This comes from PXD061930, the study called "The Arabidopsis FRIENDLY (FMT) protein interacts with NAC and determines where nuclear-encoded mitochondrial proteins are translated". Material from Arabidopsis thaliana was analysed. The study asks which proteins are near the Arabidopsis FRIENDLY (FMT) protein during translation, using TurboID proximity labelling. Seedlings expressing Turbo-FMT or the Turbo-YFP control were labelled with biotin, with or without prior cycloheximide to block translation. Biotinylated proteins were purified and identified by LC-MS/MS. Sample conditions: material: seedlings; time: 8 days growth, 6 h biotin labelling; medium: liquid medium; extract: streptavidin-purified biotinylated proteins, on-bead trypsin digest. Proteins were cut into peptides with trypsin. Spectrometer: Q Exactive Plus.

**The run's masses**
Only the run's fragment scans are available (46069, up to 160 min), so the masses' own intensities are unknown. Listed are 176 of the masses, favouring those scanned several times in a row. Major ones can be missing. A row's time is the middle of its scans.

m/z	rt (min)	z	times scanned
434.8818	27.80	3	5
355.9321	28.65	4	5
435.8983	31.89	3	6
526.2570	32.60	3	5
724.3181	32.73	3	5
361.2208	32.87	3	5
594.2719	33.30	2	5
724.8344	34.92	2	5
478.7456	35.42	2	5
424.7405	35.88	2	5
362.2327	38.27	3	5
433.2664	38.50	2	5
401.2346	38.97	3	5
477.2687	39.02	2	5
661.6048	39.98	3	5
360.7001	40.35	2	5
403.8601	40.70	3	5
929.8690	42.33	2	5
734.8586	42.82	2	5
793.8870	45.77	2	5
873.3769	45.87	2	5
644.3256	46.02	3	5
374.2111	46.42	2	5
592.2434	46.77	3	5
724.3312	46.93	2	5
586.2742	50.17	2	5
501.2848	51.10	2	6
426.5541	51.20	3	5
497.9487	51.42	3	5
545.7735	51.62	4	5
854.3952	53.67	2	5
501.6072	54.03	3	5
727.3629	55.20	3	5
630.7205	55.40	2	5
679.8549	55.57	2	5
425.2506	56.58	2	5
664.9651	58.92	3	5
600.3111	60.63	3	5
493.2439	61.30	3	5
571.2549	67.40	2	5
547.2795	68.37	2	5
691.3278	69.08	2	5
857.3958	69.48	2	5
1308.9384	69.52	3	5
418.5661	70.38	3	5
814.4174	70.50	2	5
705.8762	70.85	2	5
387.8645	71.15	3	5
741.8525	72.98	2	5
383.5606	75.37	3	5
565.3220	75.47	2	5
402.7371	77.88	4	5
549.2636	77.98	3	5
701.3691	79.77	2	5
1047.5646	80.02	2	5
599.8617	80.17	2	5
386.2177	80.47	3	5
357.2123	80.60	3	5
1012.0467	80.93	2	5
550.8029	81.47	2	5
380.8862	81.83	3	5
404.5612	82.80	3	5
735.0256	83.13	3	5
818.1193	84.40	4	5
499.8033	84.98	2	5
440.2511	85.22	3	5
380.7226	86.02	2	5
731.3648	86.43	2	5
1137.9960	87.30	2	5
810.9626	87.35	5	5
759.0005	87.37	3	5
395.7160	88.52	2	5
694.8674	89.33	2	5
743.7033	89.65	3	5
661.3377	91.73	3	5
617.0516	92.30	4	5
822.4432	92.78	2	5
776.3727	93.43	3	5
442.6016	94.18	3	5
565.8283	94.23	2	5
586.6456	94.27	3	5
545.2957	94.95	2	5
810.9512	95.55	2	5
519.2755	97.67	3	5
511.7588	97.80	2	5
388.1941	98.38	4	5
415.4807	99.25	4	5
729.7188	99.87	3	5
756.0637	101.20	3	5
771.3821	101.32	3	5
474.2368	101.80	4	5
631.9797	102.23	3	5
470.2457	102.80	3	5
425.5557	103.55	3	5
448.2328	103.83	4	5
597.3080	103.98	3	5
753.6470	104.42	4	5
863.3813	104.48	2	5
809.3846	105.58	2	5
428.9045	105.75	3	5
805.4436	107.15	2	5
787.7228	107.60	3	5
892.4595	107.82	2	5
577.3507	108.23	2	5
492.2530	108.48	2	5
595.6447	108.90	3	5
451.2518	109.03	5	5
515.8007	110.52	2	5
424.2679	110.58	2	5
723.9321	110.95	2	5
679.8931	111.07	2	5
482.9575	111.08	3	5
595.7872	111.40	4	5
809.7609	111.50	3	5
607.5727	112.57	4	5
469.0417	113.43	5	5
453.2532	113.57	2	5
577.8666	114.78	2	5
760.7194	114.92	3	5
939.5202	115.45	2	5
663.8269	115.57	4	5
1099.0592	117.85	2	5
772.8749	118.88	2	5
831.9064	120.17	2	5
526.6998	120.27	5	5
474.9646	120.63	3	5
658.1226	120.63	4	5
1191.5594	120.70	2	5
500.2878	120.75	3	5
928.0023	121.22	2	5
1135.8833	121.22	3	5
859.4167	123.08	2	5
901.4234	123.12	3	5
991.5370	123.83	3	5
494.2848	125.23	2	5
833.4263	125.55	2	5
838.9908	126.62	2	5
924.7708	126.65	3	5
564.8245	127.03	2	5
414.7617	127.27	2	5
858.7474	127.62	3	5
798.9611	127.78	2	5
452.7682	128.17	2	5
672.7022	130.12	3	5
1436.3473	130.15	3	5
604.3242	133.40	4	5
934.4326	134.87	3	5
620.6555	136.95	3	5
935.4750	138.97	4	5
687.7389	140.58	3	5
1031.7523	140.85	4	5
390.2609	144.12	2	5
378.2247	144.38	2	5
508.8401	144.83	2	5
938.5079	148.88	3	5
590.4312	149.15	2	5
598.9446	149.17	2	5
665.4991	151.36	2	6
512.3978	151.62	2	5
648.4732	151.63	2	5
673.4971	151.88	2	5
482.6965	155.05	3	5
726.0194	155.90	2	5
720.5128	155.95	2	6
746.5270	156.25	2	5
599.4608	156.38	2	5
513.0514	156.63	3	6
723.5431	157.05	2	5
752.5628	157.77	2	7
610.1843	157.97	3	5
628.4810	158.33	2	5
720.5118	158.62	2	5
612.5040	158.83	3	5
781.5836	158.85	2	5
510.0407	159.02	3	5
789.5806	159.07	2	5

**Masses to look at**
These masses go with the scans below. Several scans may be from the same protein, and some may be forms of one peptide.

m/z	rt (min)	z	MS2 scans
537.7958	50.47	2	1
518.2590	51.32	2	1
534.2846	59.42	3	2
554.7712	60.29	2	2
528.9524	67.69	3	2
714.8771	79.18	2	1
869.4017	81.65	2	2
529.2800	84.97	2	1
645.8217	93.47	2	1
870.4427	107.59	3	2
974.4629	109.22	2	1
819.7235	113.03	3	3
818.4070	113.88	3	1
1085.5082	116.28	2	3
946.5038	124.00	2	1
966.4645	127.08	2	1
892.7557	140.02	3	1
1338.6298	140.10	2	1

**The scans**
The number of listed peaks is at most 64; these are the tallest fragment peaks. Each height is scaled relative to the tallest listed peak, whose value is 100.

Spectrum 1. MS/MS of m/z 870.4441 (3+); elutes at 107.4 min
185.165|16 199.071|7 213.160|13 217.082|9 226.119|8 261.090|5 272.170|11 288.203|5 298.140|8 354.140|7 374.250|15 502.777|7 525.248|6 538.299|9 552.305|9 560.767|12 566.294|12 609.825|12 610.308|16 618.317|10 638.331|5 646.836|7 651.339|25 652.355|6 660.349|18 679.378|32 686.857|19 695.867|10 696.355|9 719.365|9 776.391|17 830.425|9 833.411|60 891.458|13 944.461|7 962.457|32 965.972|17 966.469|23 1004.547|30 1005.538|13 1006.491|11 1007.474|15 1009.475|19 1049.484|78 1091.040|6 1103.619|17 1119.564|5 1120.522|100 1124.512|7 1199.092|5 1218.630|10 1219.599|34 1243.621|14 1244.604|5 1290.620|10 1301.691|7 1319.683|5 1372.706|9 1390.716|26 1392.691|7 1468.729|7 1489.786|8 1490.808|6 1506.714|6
Peak identities: y_11+ at 1120.522, y_10+ at 1049.484, y_8+ at 833.411, y_12+ at 1219.599, b_6+ at 679.378, y_9+ at 962.457, b_9+ at 1004.547, b_13+ at 1390.716, b_12-H2O++ at 651.339, y_19++ isotope at 966.469, b_13-H2O++ at 686.857, b_12++ at 660.349, y_19++ at 965.972, y_7+ at 776.391, b_10+ at 1103.619, y_12++ at 610.308, a_2+ at 185.165, y_3+ at 374.250, b_8+ at 891.458, b_2+ at 213.160, b_5+ at 566.294, b_11++ at 609.825, y_11++ at 560.767, y_13+ at 1290.620, b_11+ at 1218.630, b_13++ at 695.867, y_5+ at 618.317, y_14++ at 696.355, internal-SE at 217.082, y_6+ at 719.365, b_10++ at 552.305, b_13-H2O+ at 1372.706, a_5+ at 538.299, b_14+ at 1489.786, y_9-H2O+ at 944.461, internal-SEH at 354.140, internal-SE-H2O at 199.071, b_9++ at 502.777, b_12-H2O+ at 1301.691, y_15+ at 1506.714, y_10++ at 525.248, y_21++ at 1091.040, b_12+ at 1319.683, y_23++ at 1199.092
Call: VLSEHLPDLVDTAVASEGGTEDAKR - 99%
Protein: Pantothenate kinase 2 (PANK2, Q8L5Y9)

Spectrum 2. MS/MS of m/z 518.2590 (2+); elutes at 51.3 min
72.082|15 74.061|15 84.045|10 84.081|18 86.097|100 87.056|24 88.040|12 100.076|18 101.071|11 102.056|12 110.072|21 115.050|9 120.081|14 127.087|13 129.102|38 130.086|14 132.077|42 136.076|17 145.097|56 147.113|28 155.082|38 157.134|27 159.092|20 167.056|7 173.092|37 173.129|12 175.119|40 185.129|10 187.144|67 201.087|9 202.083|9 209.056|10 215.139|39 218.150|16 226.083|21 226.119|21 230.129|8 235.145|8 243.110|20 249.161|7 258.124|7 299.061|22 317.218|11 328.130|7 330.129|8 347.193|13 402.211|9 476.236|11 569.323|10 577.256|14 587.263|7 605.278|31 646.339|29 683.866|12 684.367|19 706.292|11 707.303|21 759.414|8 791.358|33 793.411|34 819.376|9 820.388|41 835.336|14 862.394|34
Peak identities: y_1-H2O+ at 129.102, y_7+ at 793.411, y_6+ at 646.339, y_1+ at 147.113, a_1+ at 87.056, b_2-NH3+ at 226.083, b_2+ at 243.110, imm K-NH3 at 84.081, y_2+ at 218.150, imm V at 72.082, y_1-NH3+ at 130.086, imm F at 120.081, imm E at 102.056, imm Q at 101.071, y_3+ at 317.218, imm E-H2O at 84.045
Call: NQFEAEVAK - 99%
Protein: DNA-directed RNA polymerases II, IV and V subunit 11 (NRPB11, Q38859)

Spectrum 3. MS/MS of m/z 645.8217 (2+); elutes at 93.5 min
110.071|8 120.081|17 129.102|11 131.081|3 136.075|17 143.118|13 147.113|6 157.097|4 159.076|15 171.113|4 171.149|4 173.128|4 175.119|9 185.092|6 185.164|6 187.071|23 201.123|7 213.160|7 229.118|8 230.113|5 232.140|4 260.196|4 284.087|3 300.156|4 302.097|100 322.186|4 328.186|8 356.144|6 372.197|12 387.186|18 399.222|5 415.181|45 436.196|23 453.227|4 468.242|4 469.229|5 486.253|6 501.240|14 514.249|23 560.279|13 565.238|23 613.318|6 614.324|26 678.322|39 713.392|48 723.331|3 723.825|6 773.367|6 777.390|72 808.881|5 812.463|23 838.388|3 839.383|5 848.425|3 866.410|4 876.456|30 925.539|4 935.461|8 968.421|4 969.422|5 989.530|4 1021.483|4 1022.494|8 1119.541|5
Peak identities: b_3+ at 302.097, y_7+ at 777.390, y_7-CH4SO+ at 713.392, b_4+ at 415.181, y_6+ at 678.322, y_8+ at 876.456, y_6-CH4SO+ at 614.324, y_8-CH4SO+ at 812.463, b_2+ at 187.071, b_5+ at 514.249, y_5+ at 565.238, y_4+ at 436.196, a_4+ at 387.186, a_2+ at 159.076, y_5-CH4SO+ at 501.240, y_4-CH4SO+ at 372.197, y_1+ at 175.119, internal-DLV at 328.186, internal-DL at 229.118, internal-DL-CO at 201.123, internal-LV at 213.160, internal-LV-CO at 185.164, b_6+ at 613.318, a_5+ at 486.253, internal-ADLV at 399.222, y_9-CH4SO+ at 925.539, internal-ADL at 300.156, y_2+ at 232.140, b_3-H2O+ at 284.087
Call: DADLVVLEGM(+15.99)GR - 99%
Protein: Pantothenate kinase 2 (PANK2, Q8L5Y9)

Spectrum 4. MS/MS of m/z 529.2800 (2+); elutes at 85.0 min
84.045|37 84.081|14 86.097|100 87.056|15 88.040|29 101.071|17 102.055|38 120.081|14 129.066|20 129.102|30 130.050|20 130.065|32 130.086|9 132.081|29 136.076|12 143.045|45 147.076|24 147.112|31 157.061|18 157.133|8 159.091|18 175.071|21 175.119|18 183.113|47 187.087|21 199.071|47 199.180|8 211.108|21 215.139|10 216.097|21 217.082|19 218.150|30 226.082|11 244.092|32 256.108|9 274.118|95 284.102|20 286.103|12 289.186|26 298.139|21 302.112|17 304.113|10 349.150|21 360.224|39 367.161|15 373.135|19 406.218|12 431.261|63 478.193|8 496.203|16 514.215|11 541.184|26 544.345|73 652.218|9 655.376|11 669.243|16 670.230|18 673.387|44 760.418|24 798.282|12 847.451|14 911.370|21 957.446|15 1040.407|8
Peak identities: imm L/I at 86.097, y_6+ at 544.345, y_5+ at 431.261, internal-SE-H2O at 199.071, a_2+ at 183.113, y_7+ at 673.387, y_4+ at 360.224, imm E at 102.055, a_1+ at 84.045, y_1+ at 147.112, y_1-H2O+ at 129.102, y_2+ at 218.150, y_3+ at 289.186, internal-SS-CO at 147.076, y_8+ at 760.418, b_3+ at 298.139, b_2+ at 211.108, internal-SS at 175.071, internal-SE at 217.082, internal-SS-H2O at 157.061, imm Q at 101.071, b_5-H2O+ at 496.203, b_4-H2O+ at 367.161, imm K-NH3 at 84.081, y_9+ at 847.451, internal-SSE-H2O at 286.103, b_5+ at 514.215, y_7-H2O+ at 655.376, internal-SSE at 304.113, y_1-NH3+ at 130.086
Call: (-17.03)-QVSSELAAAAK - 99%
Protein: Pantothenate kinase 2 (PANK2, Q8L5Y9)

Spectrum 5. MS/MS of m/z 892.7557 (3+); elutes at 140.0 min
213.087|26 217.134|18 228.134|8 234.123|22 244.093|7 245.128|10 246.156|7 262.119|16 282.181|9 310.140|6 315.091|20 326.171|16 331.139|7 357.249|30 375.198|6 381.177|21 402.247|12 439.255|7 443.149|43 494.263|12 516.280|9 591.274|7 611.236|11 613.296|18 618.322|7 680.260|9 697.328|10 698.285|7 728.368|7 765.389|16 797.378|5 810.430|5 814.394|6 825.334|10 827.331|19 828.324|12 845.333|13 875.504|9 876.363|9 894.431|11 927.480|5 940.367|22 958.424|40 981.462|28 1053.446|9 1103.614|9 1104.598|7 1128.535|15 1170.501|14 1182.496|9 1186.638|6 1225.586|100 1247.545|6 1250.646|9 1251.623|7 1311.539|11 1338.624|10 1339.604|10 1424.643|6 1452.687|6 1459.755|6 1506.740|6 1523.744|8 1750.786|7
Peak identities: y_17++ at 981.462, y_8+ at 940.367, y_11+ at 1311.539, y_7+ at 825.334, precursor++ at 1338.624, y_10+ at 1182.496, y_9+ at 1053.446, y_8-CH4SO+ at 876.363, y_2+ at 246.156, y_5+ at 591.274, b_2+ at 244.093, y_3+ at 375.198, y_11-CH4SO+ at 1247.545, b_8+ at 814.394, b_9+ at 927.480, b_8-NH3+ at 797.378
Call: ENEASLAVLPDLLEELDSM(+15.99)SEEAR - 99%
Protein: Pantothenate kinase 2 (PANK2, Q8L5Y9)

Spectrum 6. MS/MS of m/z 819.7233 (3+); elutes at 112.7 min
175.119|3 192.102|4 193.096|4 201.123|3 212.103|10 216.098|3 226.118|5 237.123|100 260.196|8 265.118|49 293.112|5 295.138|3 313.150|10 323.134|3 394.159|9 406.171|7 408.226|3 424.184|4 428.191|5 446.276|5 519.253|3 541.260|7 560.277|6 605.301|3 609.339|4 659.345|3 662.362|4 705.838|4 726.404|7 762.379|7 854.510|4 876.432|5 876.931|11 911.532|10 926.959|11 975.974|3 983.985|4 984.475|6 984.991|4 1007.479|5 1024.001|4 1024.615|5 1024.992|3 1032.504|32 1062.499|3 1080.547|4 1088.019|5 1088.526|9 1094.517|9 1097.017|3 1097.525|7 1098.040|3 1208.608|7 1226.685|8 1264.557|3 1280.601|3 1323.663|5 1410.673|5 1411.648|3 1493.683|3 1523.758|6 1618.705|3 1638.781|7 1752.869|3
Peak identities: a_2+ at 237.123, b_2+ at 265.118, y_17++ at 1032.504, y_15++ at 926.959, internal-PNT at 313.150, internal-PN at 212.103, y_18-NH3++ at 1088.526, b_3+ at 394.159, y_2+ at 260.196, y_12++ at 762.379, internal-PNTID at 541.260, y_9+ at 1208.608, y_13+ at 1638.781, y_18++ isotope at 1097.525, y_12+ at 1523.758, y_11+ at 1410.673, y_14++ at 876.432, y_18-H2O++ at 1088.019, y_3+ at 446.276, internal-YE at 293.112, y_11++ at 705.838, y_16++ at 983.985, y_17-NH3++ at 1024.001, y_8+ at 1080.547, y_4+ at 609.339, internal-LS at 201.123, internal-PNT-H2O at 295.138, y_18++ at 1097.017, internal-NT at 216.098
Call: TYEPNTIDLSDQGEREYWLK - 99%
Protein: Pantothenate kinase 2 (PANK2, Q8L5Y9)

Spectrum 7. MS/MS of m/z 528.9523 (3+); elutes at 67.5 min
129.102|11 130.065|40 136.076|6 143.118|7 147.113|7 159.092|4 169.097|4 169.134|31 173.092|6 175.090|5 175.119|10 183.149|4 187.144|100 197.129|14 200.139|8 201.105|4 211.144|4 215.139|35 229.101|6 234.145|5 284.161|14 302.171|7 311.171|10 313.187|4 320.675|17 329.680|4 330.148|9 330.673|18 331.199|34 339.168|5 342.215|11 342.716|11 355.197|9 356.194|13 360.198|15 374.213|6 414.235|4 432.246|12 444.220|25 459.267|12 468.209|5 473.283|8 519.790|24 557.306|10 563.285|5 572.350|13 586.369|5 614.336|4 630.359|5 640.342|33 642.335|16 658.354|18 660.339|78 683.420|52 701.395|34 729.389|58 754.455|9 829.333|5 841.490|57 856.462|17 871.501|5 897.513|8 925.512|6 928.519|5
Peak identities: y_6+ at 660.339, b_7+ at 729.389, a_7+ at 701.395, y_3+ at 331.199, b_6-H2O+ at 640.342, b_4+ at 444.220, b_6+ at 658.354, y_6++ at 330.673, b_6-H2O++ at 320.675, y_8+ at 856.462, y_6-H2O+ at 642.335, b_7-H2O++ at 356.194, y_4+ at 432.246, y_1-H2O+ at 129.102, b_5+ at 557.306, internal-PMT at 330.148, a_9+ at 897.513, y_1+ at 147.113, b_9+ at 925.512, y_2+ at 234.145, y_5+ at 563.285, a_6+ at 630.359, b_6++ at 329.680, y_4-H2O+ at 414.235, y_3-H2O+ at 313.187
Call: RGTEITAPVPMTPSK - 99%
Protein: Pantothenate kinase 2 (PANK2, Q8L5Y9)
Probable second peptide in the scan: TLSAPLVAQR (2+, m/z 528.32): y_1+ at 175.119, b_2+ at 215.139, b_3+ at 302.171, y_3+ at 374.213, y_4+ at 473.283, y_5+ at 586.369, y_6+ at 683.420, y_7+ at 754.455, y_8+ at 841.490

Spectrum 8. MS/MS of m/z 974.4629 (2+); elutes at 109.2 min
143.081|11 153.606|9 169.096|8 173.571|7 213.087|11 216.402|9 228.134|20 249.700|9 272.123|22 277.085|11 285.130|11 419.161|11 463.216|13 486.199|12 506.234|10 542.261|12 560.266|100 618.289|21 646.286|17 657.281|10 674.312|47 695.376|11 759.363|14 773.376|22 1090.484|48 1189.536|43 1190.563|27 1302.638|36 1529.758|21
Peak identities: y_6+ at 560.266, y_11+ at 1090.484, y_7+ at 674.312, y_12+ at 1189.536, y_13+ at 1302.638, b_3+ at 272.123, y_8+ at 773.376, y_16+ at 1529.758, a_7+ at 618.289, internal-GGL at 228.134, b_7+ at 646.286, b_8+ at 759.363, y_5+ at 463.216, y_6-H2O+ at 542.261, b_8-CH4SO+ at 695.376, b_2+ at 143.081, b_4+ at 419.161, internal-EM(+15.99) at 277.085, y_7-NH3+ at 657.281
Call: AAEM(+15.99)GGLLVDAMVNPGDGSK - 99%
Protein: Pantothenate kinase 2 (PANK2, Q8L5Y9)

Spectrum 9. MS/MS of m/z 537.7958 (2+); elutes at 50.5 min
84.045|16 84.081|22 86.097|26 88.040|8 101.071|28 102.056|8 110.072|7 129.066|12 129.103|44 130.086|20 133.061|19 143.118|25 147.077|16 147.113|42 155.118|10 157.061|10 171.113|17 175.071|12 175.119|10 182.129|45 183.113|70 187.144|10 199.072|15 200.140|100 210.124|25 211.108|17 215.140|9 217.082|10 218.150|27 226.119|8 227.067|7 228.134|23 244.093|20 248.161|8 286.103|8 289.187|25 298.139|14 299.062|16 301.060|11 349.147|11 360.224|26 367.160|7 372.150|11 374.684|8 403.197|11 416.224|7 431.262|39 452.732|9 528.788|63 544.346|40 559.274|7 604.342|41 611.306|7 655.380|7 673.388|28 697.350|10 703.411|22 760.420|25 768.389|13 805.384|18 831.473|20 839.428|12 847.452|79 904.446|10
Compared with scan 4, this peptide measures about 17.03 Da heavier. The peaks in common include that scan's y_2+, y_3+, y_4+, y_5+, y_6+, y_7+, y_8+ and y_9+. Moved by the same mass: scan 4's b_2+ to 228.134.
Peak identities: a_2+ at 200.140, y_9+ at 847.452, precursor-H2O++ at 528.788, y_1-H2O+ at 129.103, y_1+ at 147.113, y_6+ at 544.346, y_5+ at 431.262, a_1+ at 101.071, y_7+ at 673.388, y_2+ at 218.150, imm L/I at 86.097, y_4+ at 360.224, y_8+ at 760.420, b_2-H2O+ at 210.124, y_3+ at 289.187, b_2+ at 228.134, imm K-NH3 at 84.081, y_1-NH3+ at 130.086, b_2-NH3+ at 211.108, internal-SS-CO at 147.077, imm E-H2O at 84.045, internal-SE-H2O at 199.072, b_3-NH3+ at 298.139, b_8-H2O+ at 768.389, b_9-H2O+ at 839.428, internal-SS at 175.071, internal-SS-H2O at 157.061, b_7-H2O+ at 697.350, internal-SE at 217.082, imm E at 102.056, y_7-H2O+ at 655.380
Call: QVSSELAAAAK - 99%
Protein: Pantothenate kinase 2 (PANK2, Q8L5Y9)

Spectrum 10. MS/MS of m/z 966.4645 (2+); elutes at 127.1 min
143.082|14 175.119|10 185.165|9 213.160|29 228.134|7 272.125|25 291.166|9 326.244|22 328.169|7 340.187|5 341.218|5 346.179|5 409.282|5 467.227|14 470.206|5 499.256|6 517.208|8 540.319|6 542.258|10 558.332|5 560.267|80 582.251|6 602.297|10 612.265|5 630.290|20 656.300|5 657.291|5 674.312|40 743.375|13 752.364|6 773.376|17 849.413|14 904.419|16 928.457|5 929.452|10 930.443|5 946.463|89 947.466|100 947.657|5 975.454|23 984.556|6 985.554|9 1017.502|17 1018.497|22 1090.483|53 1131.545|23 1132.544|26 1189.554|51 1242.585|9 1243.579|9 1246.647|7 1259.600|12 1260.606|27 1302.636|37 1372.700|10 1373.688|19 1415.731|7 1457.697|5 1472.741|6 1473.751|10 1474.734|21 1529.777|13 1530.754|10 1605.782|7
Against scan 8, this peptide measures about 16.00 Da lighter. The peaks in common include that scan's b_3+, y_6+, y_7+, y_8+, y_11+, y_12+, y_13+ and y_16+. Moved by the same mass: that scan's b_7+ to 630.290, b_8+ to 743.375.
Peak identities: y_6+ at 560.267, y_11+ at 1090.483, y_12+ at 1189.554, y_7+ at 674.312, y_13+ at 1302.636, b_3+ at 272.125, y_10+ at 975.454, b_7+ at 630.290, y_8+ at 773.376, y_9+ at 904.419, b_2+ at 143.082, b_8+ at 743.375, y_16+ at 1529.777, y_6-H2O+ at 542.258, y_15+ isotope at 1473.751, a_7+ at 602.297, y_3+ at 291.166, b_6+ at 517.208, internal-GGL at 228.134, y_14+ at 1415.731, y_15+ at 1472.741, y_7-NH3+ at 657.291, internal-GGLL at 341.218, y_7-H2O+ at 656.300
Call: AAEMGGLLVDAMVNPGDGSK - 99%
Protein: Pantothenate kinase 2 (PANK2, Q8L5Y9)
Probable second peptide in the scan: VLLMTLQNAPPGLDYER (2+, m/z 965.51): y_1+ at 175.119, b_2+ at 213.160, b_3+ at 326.244, y_3+ at 467.227, b_5+ at 558.332, y_4+ at 582.251, y_7+ at 849.413, y_8+ at 946.463, b_9+ at 984.556, y_9+ at 1017.502, y_10+ at 1131.545, y_11+ at 1259.600

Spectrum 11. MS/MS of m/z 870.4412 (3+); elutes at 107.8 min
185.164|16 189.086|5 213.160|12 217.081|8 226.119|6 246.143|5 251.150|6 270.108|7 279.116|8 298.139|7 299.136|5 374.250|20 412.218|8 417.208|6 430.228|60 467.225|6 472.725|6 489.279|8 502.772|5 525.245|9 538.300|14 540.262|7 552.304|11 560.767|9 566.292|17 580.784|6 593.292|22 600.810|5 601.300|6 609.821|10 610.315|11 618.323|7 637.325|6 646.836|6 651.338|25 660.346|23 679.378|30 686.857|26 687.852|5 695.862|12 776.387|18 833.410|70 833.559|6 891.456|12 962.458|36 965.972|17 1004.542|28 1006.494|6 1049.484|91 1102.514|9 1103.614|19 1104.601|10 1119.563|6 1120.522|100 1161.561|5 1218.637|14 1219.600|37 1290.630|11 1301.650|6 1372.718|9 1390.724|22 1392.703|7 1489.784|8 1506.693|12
The same precursor as scan 1 and at about the same time. The peaks in common include that scan's y_10+, y_10++, y_11+, y_11++, y_12+, y_13+, y_15+ and y_19++.
Peak identities: y_11+ at 1120.522, y_10+ at 1049.484, y_8+ at 833.410, y_12+ at 1219.600, y_9+ at 962.458, b_6+ at 679.378, b_9+ at 1004.542, b_13-H2O++ at 686.857, b_12-H2O++ at 651.338, b_12++ at 660.346, b_13+ at 1390.724, y_3+ at 374.250, b_10+ at 1103.614, y_7+ at 776.387, y_19++ at 965.972, b_5+ at 566.292, a_2+ at 185.164, b_11+ at 1218.637, a_5+ at 538.300, b_2+ at 213.160, b_13++ at 695.862, b_8+ at 891.456, y_15+ at 1506.693, b_10++ at 552.304, y_13+ at 1290.630, b_11++ at 609.821, y_10++ at 525.245, y_11++ at 560.767, y_11-H2O+ at 1102.514, b_13-H2O+ at 1372.718, internal-SE at 217.081, b_14+ at 1489.784, y_4+ at 489.279, internal-PDLVD at 540.262, y_5+ at 618.323, y_8++ at 417.208, internal-LSEH at 467.225, internal-HL at 251.150, y_5-NH3+ at 601.300, y_9-H2O++ at 472.725, b_11-H2O++ at 600.810, internal-SE-CO at 189.086, b_9++ at 502.772
Call: VLSEHLPDLVDTAVASEGGTEDAKR - 99%
Protein: Pantothenate kinase 2 (PANK2, Q8L5Y9)

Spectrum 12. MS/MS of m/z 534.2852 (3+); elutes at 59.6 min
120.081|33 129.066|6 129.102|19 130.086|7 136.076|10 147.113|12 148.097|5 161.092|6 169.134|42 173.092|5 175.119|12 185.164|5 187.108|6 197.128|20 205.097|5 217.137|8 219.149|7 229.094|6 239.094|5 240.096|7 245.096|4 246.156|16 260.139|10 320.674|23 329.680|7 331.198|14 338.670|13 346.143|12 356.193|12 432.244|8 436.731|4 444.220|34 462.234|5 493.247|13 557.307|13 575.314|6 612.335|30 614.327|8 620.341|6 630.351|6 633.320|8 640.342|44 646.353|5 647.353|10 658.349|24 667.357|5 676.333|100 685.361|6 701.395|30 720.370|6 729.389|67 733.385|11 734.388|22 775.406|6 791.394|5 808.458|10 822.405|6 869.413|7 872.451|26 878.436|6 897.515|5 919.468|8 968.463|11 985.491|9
Relative to scan 7, the neutral mass is about 16.00 Da heavier. Shared peaks include scan 7's b_4+, b_5+, b_6+, b_6++, b_7+, y_1+, y_3+ and y_4+. Shifted by that mass, divided by the ion's charge: scan 7's y_6+ to 676.333, y_6++ to 338.670, y_8+ to 872.451.
Peak identities: y_6+ at 676.333, b_7+ at 729.389, b_6-H2O+ at 640.342, internal-PV-CO at 169.134, b_4+ at 444.220, a_7+ at 701.395, y_6-CH4SO+ at 612.335, y_8+ at 872.451, b_6+ at 658.349, b_6-H2O++ at 320.674, internal-PV at 197.128, y_1-H2O+ at 129.102, y_3+ at 331.198, y_6++ at 338.670, b_5+ at 557.307, b_7-H2O++ at 356.193, internal-PM(+15.99)T at 346.143, y_1+ at 147.113, y_8-CH4SO+ at 808.458, y_4+ at 432.244, b_6++ at 329.680, y_1-NH3+ at 130.086, y_7+ at 775.406, y_13-H2O++ at 685.361, internal-TA at 173.092, y_8++ at 436.731, internal-PM(+15.99) at 245.096
Call: RGTEITAPVPM(+15.99)TPSK - 99%
Protein: Pantothenate kinase 2 (PANK2, Q8L5Y9)

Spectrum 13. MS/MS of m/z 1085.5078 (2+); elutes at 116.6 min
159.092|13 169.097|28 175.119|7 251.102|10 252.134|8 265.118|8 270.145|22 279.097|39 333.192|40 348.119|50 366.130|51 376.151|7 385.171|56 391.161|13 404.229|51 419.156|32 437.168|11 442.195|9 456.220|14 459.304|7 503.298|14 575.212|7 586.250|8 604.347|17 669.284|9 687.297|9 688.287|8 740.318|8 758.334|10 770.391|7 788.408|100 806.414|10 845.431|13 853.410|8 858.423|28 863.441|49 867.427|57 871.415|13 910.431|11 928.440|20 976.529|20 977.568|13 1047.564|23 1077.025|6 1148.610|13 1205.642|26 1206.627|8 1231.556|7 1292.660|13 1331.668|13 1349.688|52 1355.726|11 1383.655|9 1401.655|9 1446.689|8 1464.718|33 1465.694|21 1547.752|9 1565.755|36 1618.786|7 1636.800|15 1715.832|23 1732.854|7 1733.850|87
Peak identities: no assignments
Call: unknown

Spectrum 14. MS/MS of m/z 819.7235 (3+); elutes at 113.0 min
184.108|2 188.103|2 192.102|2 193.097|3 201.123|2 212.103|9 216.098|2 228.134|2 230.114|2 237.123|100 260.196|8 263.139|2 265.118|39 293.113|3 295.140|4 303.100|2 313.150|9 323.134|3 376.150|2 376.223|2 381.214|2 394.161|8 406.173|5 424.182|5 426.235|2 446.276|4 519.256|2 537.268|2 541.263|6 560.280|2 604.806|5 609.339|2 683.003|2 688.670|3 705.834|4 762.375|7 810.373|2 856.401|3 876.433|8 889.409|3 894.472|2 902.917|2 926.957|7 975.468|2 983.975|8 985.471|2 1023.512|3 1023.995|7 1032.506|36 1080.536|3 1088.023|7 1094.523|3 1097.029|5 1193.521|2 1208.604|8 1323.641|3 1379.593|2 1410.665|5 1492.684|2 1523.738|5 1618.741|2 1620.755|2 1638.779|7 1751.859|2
The same precursor as scan 6 and at about the same time. The peaks in common include scan 6's y_12+, y_12++, y_13+, y_14++, y_15++, y_16++, y_17++ and y_18++.
Peak identities: a_2+ at 237.123, b_2+ at 265.118, y_17++ at 1032.506, internal-PN at 212.103, internal-PNT at 313.150, y_14++ at 876.433, b_3+ at 394.161, y_2+ at 260.196, y_16++ at 983.975, y_9+ at 1208.604, y_15++ at 926.957, y_13+ at 1638.779, y_12++ at 762.375, y_18-H2O++ at 1088.023, y_17-NH3++ at 1023.995, internal-PNTID at 541.263, y_9++ at 604.806, y_18++ at 1097.029, y_11+ at 1410.665, y_12+ at 1523.738, y_11++ at 705.834, internal-PNT-H2O at 295.140, y_3+ at 446.276, y_10+ at 1323.641, y_8+ at 1080.536, internal-YE at 293.113, y_17+++ at 688.670, internal-NT-CO at 188.103, y_4+ at 609.339, b_3-H2O+ at 376.150, internal-PN-CO at 184.108, internal-LS at 201.123, y_14+ at 1751.859, y_16-NH3++ at 975.468, internal-NT at 216.098, internal-PNTI at 426.235, y_13-H2O+ at 1620.755
Call: TYEPNTIDLSDQGEREYWLK - 99%
Protein: Pantothenate kinase 2 (PANK2, Q8L5Y9)

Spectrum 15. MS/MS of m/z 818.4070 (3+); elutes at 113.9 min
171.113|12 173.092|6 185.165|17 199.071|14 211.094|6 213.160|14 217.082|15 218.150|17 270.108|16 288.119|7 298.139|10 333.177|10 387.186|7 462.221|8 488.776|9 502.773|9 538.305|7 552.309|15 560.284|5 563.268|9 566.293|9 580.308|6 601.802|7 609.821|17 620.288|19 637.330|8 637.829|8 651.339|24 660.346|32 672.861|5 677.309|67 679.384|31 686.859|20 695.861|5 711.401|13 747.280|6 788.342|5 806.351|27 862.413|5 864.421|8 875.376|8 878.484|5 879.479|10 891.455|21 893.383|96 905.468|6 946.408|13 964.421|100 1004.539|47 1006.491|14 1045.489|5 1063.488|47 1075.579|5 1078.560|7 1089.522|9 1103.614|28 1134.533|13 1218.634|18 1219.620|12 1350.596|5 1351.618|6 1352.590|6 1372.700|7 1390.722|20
Compared with scan 11, this peptide measures about 156.10 Da lighter. The peaks in common include scan 11's b_9++, b_10+, b_10++, b_11+, b_11++, b_12++, b_13+ and b_13++. Moved by the same mass: that scan's y_3+ to 218.150 (y_2+ here), y_4+ to 333.177 (y_3+ here), y_5+ to 462.221 (y_4+ here), y_7+ to 620.288 (y_6+ here), y_8+ to 677.309 (y_7+ here).
Peak identities: y_10+ at 964.421, y_9+ at 893.383, y_7+ at 677.309, b_9+ at 1004.539, y_11+ at 1063.488, b_12++ at 660.346, b_6+ at 679.384, b_10+ at 1103.614, y_8+ at 806.351, b_12-H2O++ at 651.339, b_8+ at 891.455, b_13-H2O++ at 686.859, b_13+ at 1390.722, y_6+ at 620.288, b_11+ at 1218.634, a_2+ at 185.165, y_2+ at 218.150, b_11++ at 609.821, internal-DTA-H2O at 270.108, internal-SE at 217.082, b_10++ at 552.309, internal-SE-H2O at 199.071, b_2+ at 213.160, y_12+ at 1134.533, y_10-H2O+ at 946.408, internal-AV at 171.113, y_3+ at 333.177, y_5+ at 563.268, b_9++ at 502.773, b_5+ at 566.293, y_9-H2O+ at 875.376, y_4+ at 462.221, internal-VDTA at 387.186, b_13-H2O+ at 1372.700, internal-DTA at 288.119, internal-TA at 173.092, y_8-H2O+ at 788.342, b_13++ at 695.861, y_14+ at 1350.596, y_11-H2O+ at 1045.489
Call: VLSEHLPDLVDTAVASEGGTEDAK - 99%
Protein: Pantothenate kinase 2 (PANK2, Q8L5Y9)

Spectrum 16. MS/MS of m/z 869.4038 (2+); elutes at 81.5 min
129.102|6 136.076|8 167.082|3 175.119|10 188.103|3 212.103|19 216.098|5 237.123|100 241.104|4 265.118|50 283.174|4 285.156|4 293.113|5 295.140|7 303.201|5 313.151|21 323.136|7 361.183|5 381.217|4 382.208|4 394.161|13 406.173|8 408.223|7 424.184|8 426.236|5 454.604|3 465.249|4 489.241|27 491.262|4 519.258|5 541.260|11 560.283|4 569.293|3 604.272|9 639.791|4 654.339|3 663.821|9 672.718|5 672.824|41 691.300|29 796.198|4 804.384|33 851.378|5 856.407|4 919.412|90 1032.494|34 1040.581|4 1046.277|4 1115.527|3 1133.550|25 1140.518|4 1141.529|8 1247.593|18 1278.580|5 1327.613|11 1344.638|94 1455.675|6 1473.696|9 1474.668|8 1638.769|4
Against scan 6, the neutral mass is about 719.36 Da lighter. Recurring here: scan 6's b_2+ and b_3+. Shifted by that mass, divided by the ion's charge: that scan's y_8+ to 361.183 (y_3+ here), y_9+ to 489.241 (y_4+ here), y_13+ to 919.412 (y_8+ here), y_17++ to 672.824 (y_12++ here).
Peak identities: a_2+ at 237.123, y_12+ at 1344.638, y_8+ at 919.412, b_2+ at 265.118, y_12++ at 672.824, y_9+ at 1032.494, y_7+ at 804.384, y_6+ at 691.300, y_4+ at 489.241, y_10+ at 1133.550, internal-PNT at 313.151, internal-PN at 212.103, y_11+ at 1247.593, b_3+ at 394.161, y_12-NH3+ at 1327.613, internal-PNTID at 541.260, y_1+ at 175.119, y_5+ at 604.272, y_12-H2O++ at 663.821, imm Y at 136.076, internal-PNT-H2O at 295.140, y_13-H2O+ at 1455.675, y_3+ at 361.183, internal-PNTI at 426.236, internal-YE at 293.113, internal-NT at 216.098, y_10-H2O+ at 1115.527, internal-NT-CO at 188.103
Call: TYEPNTIDLSDQGER - 99%
Protein: Pantothenate kinase 2 (PANK2, Q8L5Y9)

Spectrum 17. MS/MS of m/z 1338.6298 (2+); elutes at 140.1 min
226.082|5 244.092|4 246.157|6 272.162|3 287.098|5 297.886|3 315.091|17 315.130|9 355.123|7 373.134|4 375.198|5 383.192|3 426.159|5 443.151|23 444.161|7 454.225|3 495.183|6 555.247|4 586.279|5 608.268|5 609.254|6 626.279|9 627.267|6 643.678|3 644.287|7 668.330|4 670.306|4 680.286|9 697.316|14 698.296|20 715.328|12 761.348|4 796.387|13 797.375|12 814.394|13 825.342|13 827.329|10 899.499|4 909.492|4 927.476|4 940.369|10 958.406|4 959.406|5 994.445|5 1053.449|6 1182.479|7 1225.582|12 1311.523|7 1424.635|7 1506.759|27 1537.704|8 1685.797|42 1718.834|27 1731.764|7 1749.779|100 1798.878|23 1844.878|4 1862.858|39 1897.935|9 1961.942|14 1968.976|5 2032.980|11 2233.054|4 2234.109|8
Same neutral mass as scan 5, in a different charge state and at about the same time. The peaks in common include scan 5's b_9+, y_2+, y_3+, y_7+, y_8+, y_9+, y_10+ and y_11+.
Peak identities: y_15+ at 1749.779, y_16+ at 1862.858, y_16-CH4SO+ at 1798.878, b_7-NH3+ at 698.296, b_7-H2O+ at 697.316, y_17+ at 1961.942, b_8-H2O+ at 796.387, y_7+ at 825.342, b_8+ at 814.394, b_8-NH3+ at 797.375, b_7+ at 715.328, y_18+ at 2032.980, y_8+ at 940.369, y_17-CH4SO+ at 1897.935, internal-NEA at 315.130, b_6-H2O+ at 626.279, y_13+ at 1537.704, y_15-H2O+ at 1731.764, y_11+ at 1311.523, y_10+ at 1182.479, b_3-H2O+ at 355.123, y_12+ at 1424.635, b_6+ at 644.287, b_6-NH3+ at 627.267, y_2+ at 246.157, y_9+ at 1053.449, b_4-H2O+ at 426.159, y_18-CH4SO+ at 1968.976, y_3+ at 375.198, b_2-H2O+ at 226.082, b_2+ at 244.092, b_9+ at 927.476, y_16-H2O+ at 1844.878, y_20+ at 2233.054, b_3+ at 373.134, internal-ASL at 272.162
Call: ENEASLAVLPDLLEELDSM(+15.99)SEEAR - 99%
Protein: Pantothenate kinase 2 (PANK2, Q8L5Y9)

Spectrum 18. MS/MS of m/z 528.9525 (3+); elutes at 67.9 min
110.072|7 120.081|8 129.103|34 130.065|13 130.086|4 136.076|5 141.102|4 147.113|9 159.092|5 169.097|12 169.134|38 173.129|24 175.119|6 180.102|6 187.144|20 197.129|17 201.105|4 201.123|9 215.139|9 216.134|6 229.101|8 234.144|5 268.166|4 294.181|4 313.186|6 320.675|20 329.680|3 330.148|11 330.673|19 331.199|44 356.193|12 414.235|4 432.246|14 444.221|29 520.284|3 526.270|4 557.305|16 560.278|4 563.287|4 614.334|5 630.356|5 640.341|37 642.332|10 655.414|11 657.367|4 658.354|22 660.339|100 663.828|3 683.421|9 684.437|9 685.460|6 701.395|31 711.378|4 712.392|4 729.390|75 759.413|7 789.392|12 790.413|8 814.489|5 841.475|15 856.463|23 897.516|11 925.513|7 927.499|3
The same precursor as scan 7 and at about the same time. The peaks in common include that scan's y_1+, y_2+, y_3+, y_4+, y_5+, y_6+, y_6++ and y_8+.
Peak identities: y_6+ at 660.339, b_7+ at 729.390, y_3+ at 331.199, internal-PV-CO at 169.134, b_6-H2O+ at 640.341, y_1-H2O+ at 129.103, a_7+ at 701.395, b_4+ at 444.221, y_8+ at 856.463, b_6+ at 658.354, internal-IT-CO at 187.144, b_6-H2O++ at 320.675, y_6++ at 330.673, internal-PV at 197.129, b_5+ at 557.305, y_4+ at 432.246, internal-AP at 169.097, b_7-H2O++ at 356.193, a_9+ at 897.516, internal-PMT at 330.148, y_6-H2O+ at 642.332, y_1+ at 147.113, internal-IT at 215.139, internal-PM at 229.101, y_7+ at 759.413, b_9+ at 925.513, y_2-H2O+ at 216.134, y_3-H2O+ at 313.186, y_2+ at 234.144, a_6+ at 630.356, y_5+ at 563.287, internal-PM-CO at 201.105, y_1-NH3+ at 130.086, internal-APV at 268.166, y_4-H2O+ at 414.235, internal-AP-CO at 141.102, internal-PVPMT at 526.270, b_7-H2O+ at 711.378, internal-PVP at 294.181, b_6++ at 329.680, y_9+ at 927.499
Call: RGTEITAPVPMTPSK - 99%
Protein: Pantothenate kinase 2 (PANK2, Q8L5Y9)

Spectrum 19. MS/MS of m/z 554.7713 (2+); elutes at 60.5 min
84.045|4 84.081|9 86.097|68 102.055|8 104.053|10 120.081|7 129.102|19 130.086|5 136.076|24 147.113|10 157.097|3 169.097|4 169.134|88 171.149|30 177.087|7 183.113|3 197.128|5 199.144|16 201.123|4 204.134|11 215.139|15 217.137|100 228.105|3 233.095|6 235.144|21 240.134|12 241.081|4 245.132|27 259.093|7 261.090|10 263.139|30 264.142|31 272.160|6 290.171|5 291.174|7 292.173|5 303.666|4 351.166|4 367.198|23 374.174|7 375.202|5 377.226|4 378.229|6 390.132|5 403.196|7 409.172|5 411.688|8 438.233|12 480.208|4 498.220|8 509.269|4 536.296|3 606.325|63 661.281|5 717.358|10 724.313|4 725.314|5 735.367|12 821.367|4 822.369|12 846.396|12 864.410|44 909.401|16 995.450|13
Peak identities: a_2+ at 217.137, imm L/I at 86.097, y_6+ at 606.325, y_8+ at 864.410, b_2+ at 245.132, imm Y at 136.076, y_3+ at 367.198, y_1-H2O+ at 129.102, y_9+ at 995.450, y_7+ at 735.367, internal-PAA at 240.134, y_4+ at 438.233, y_8-H2O+ at 846.396, y_2+ at 204.134, imm M at 104.053, y_1+ at 147.113, y_7-H2O+ at 717.358, internal-ME at 261.090, imm K-NH3 at 84.081, imm E at 102.055, internal-EE at 259.093, b_3+ at 374.174, internal-PAAY at 403.196, internal-ME-CO at 233.095, y_1-NH3+ at 130.086, internal-MEE at 390.132, internal-EE-H2O at 241.081, y_5+ at 509.269, imm E-H2O at 84.045, internal-PA at 169.097, y_6++ at 303.666
Call: LMEEPAAYGK - 99%
Protein: Pantothenate kinase 2 (PANK2, Q8L5Y9)

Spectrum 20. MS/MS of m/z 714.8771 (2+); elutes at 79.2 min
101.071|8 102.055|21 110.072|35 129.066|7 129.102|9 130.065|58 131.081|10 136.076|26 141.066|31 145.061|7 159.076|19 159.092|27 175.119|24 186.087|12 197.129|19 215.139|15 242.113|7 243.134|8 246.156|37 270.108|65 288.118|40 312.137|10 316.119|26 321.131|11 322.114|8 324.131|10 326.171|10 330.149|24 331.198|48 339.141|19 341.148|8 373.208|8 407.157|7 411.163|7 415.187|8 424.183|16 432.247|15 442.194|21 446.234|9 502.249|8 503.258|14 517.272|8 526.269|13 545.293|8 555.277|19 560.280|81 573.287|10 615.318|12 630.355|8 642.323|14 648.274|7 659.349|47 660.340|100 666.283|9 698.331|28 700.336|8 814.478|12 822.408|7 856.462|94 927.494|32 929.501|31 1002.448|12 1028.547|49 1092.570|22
Relative to scan 7, this peptide measures about 156.10 Da lighter. Recurring here: scan 7's y_3+, y_4+, y_6+ and y_8+. Shifted by that mass: scan 7's b_4+ to 288.118 (b_3+ here), b_6+ to 502.249 (b_5+ here), b_7+ to 573.287 (b_6+ here).
Peak identities: y_6+ at 660.340, y_8+ at 856.462, b_3-H2O+ at 270.108, y_10+ at 1028.547, y_3+ at 331.198, b_3+ at 288.118, y_9+ at 927.494, b_2-H2O+ at 141.066, internal-PMT at 330.149, imm E at 102.055, b_6-H2O+ at 555.277, b_2+ at 159.076, y_4+ at 432.247, y_6-H2O+ at 642.323, internal-PVPMT at 526.269, b_6+ at 573.287, internal-PMT-H2O at 312.137, a_2+ at 131.081, y_1-H2O+ at 129.102, b_5+ at 502.249, a_6+ at 545.293
Call: GTEITAPVPMTPSK - 99%
Protein: Pantothenate kinase 2 (PANK2, Q8L5Y9)

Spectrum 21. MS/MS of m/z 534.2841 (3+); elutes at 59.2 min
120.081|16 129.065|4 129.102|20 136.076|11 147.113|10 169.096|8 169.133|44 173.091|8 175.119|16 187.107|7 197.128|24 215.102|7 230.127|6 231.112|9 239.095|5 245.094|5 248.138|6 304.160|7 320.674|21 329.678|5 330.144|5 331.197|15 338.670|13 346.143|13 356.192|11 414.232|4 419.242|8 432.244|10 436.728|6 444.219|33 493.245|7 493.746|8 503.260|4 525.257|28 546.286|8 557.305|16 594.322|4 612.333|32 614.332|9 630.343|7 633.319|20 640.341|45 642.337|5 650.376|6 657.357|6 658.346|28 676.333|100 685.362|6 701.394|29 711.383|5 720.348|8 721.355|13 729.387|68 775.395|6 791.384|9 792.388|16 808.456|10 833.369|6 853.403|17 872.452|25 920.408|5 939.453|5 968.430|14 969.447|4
The same precursor as scan 12 and at about the same time. The peaks in common include that scan's y_1+, y_3+, y_4+, y_6+, y_6++, y_7+, y_8+ and y_8++.
Peak identities: y_6+ at 676.333, b_7+ at 729.387, b_6-H2O+ at 640.341, internal-PV-CO at 169.133, b_4+ at 444.219, y_6-CH4SO+ at 612.333, a_7+ at 701.394, b_6+ at 658.346, y_8+ at 872.452, internal-PV at 197.128, b_6-H2O++ at 320.674, y_1-H2O+ at 129.102, b_5+ at 557.305, y_3+ at 331.197, y_6++ at 338.670, internal-PM(+15.99)T at 346.143, b_7-H2O++ at 356.192, y_1+ at 147.113, y_8-CH4SO+ at 808.456, y_4+ at 432.244, internal-AP at 169.096, internal-TA at 173.091, y_7+ at 775.395, y_8++ at 436.728, internal-PM(+15.99) at 245.094, b_7-H2O+ at 711.383, b_6++ at 329.678, y_4-H2O+ at 414.232
Call: RGTEITAPVPM(+15.99)TPSK - 99%
Protein: Pantothenate kinase 2 (PANK2, Q8L5Y9)
Probable second peptide in the scan: QFASSLEER (2+, m/z 533.76): y_1+ at 175.119, y_2+ at 304.160, y_4+ at 546.286, y_5+ at 633.319, y_6+ at 720.348, y_7+ at 791.384

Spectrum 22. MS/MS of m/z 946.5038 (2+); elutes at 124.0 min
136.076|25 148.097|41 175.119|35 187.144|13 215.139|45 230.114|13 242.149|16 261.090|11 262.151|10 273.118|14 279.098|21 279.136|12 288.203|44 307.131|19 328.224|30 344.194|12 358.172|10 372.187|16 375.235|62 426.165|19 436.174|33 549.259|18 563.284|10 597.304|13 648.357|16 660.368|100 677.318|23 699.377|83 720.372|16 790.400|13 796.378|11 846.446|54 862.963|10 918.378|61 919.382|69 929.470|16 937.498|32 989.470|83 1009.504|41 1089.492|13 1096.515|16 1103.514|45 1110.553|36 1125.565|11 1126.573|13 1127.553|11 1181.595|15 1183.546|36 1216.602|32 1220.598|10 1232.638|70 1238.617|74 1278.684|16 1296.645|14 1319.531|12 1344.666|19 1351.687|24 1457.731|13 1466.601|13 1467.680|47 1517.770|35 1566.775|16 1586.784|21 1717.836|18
Peak identities: no assignments
Call: none found

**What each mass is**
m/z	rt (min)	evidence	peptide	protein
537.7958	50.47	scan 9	QVSSELAAAAK	PANK2
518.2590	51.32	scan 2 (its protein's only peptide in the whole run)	NQFEAEVAK	NRPB11 (rests on one peptide)
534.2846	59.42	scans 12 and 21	RGTEITAPVPM(+15.99)TPSK	PANK2
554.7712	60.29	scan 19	LMEEPAAYGK	PANK2
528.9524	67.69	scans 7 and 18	RGTEITAPVPMTPSK	PANK2
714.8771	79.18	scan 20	GTEITAPVPMTPSK	PANK2
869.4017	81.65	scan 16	TYEPNTIDLSDQGER	PANK2
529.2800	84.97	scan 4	(-17.03)-QVSSELAAAAK	PANK2
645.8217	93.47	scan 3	DADLVVLEGM(+15.99)GR	PANK2
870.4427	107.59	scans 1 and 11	VLSEHLPDLVDTAVASEGGTEDAKR	PANK2
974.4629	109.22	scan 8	AAEM(+15.99)GGLLVDAMVNPGDGSK	PANK2
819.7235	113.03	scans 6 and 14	TYEPNTIDLSDQGEREYWLK	PANK2
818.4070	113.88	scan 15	VLSEHLPDLVDTAVASEGGTEDAK	PANK2
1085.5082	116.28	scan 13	unknown	-
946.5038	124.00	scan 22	unknown	-
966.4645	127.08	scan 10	AAEMGGLLVDAMVNPGDGSK	PANK2
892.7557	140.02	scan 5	ENEASLAVLPDLLEELDSM(+15.99)SEEAR	PANK2
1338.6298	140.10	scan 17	ENEASLAVLPDLLEELDSM(+15.99)SEEAR	PANK2

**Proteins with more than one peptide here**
- Scans 1, 3, 4, 5, 6, 7, 8, 9, 10, 11, 12, 14, 15, 16, 17, 18, 19, 20 and 21: 11 peptides of Pantothenate kinase 2 (PANK2, Q8L5Y9). These scans cover residues 473-487, 533-577, 593-602, 632-655, 790-809 and 833-855 of its 901 residues.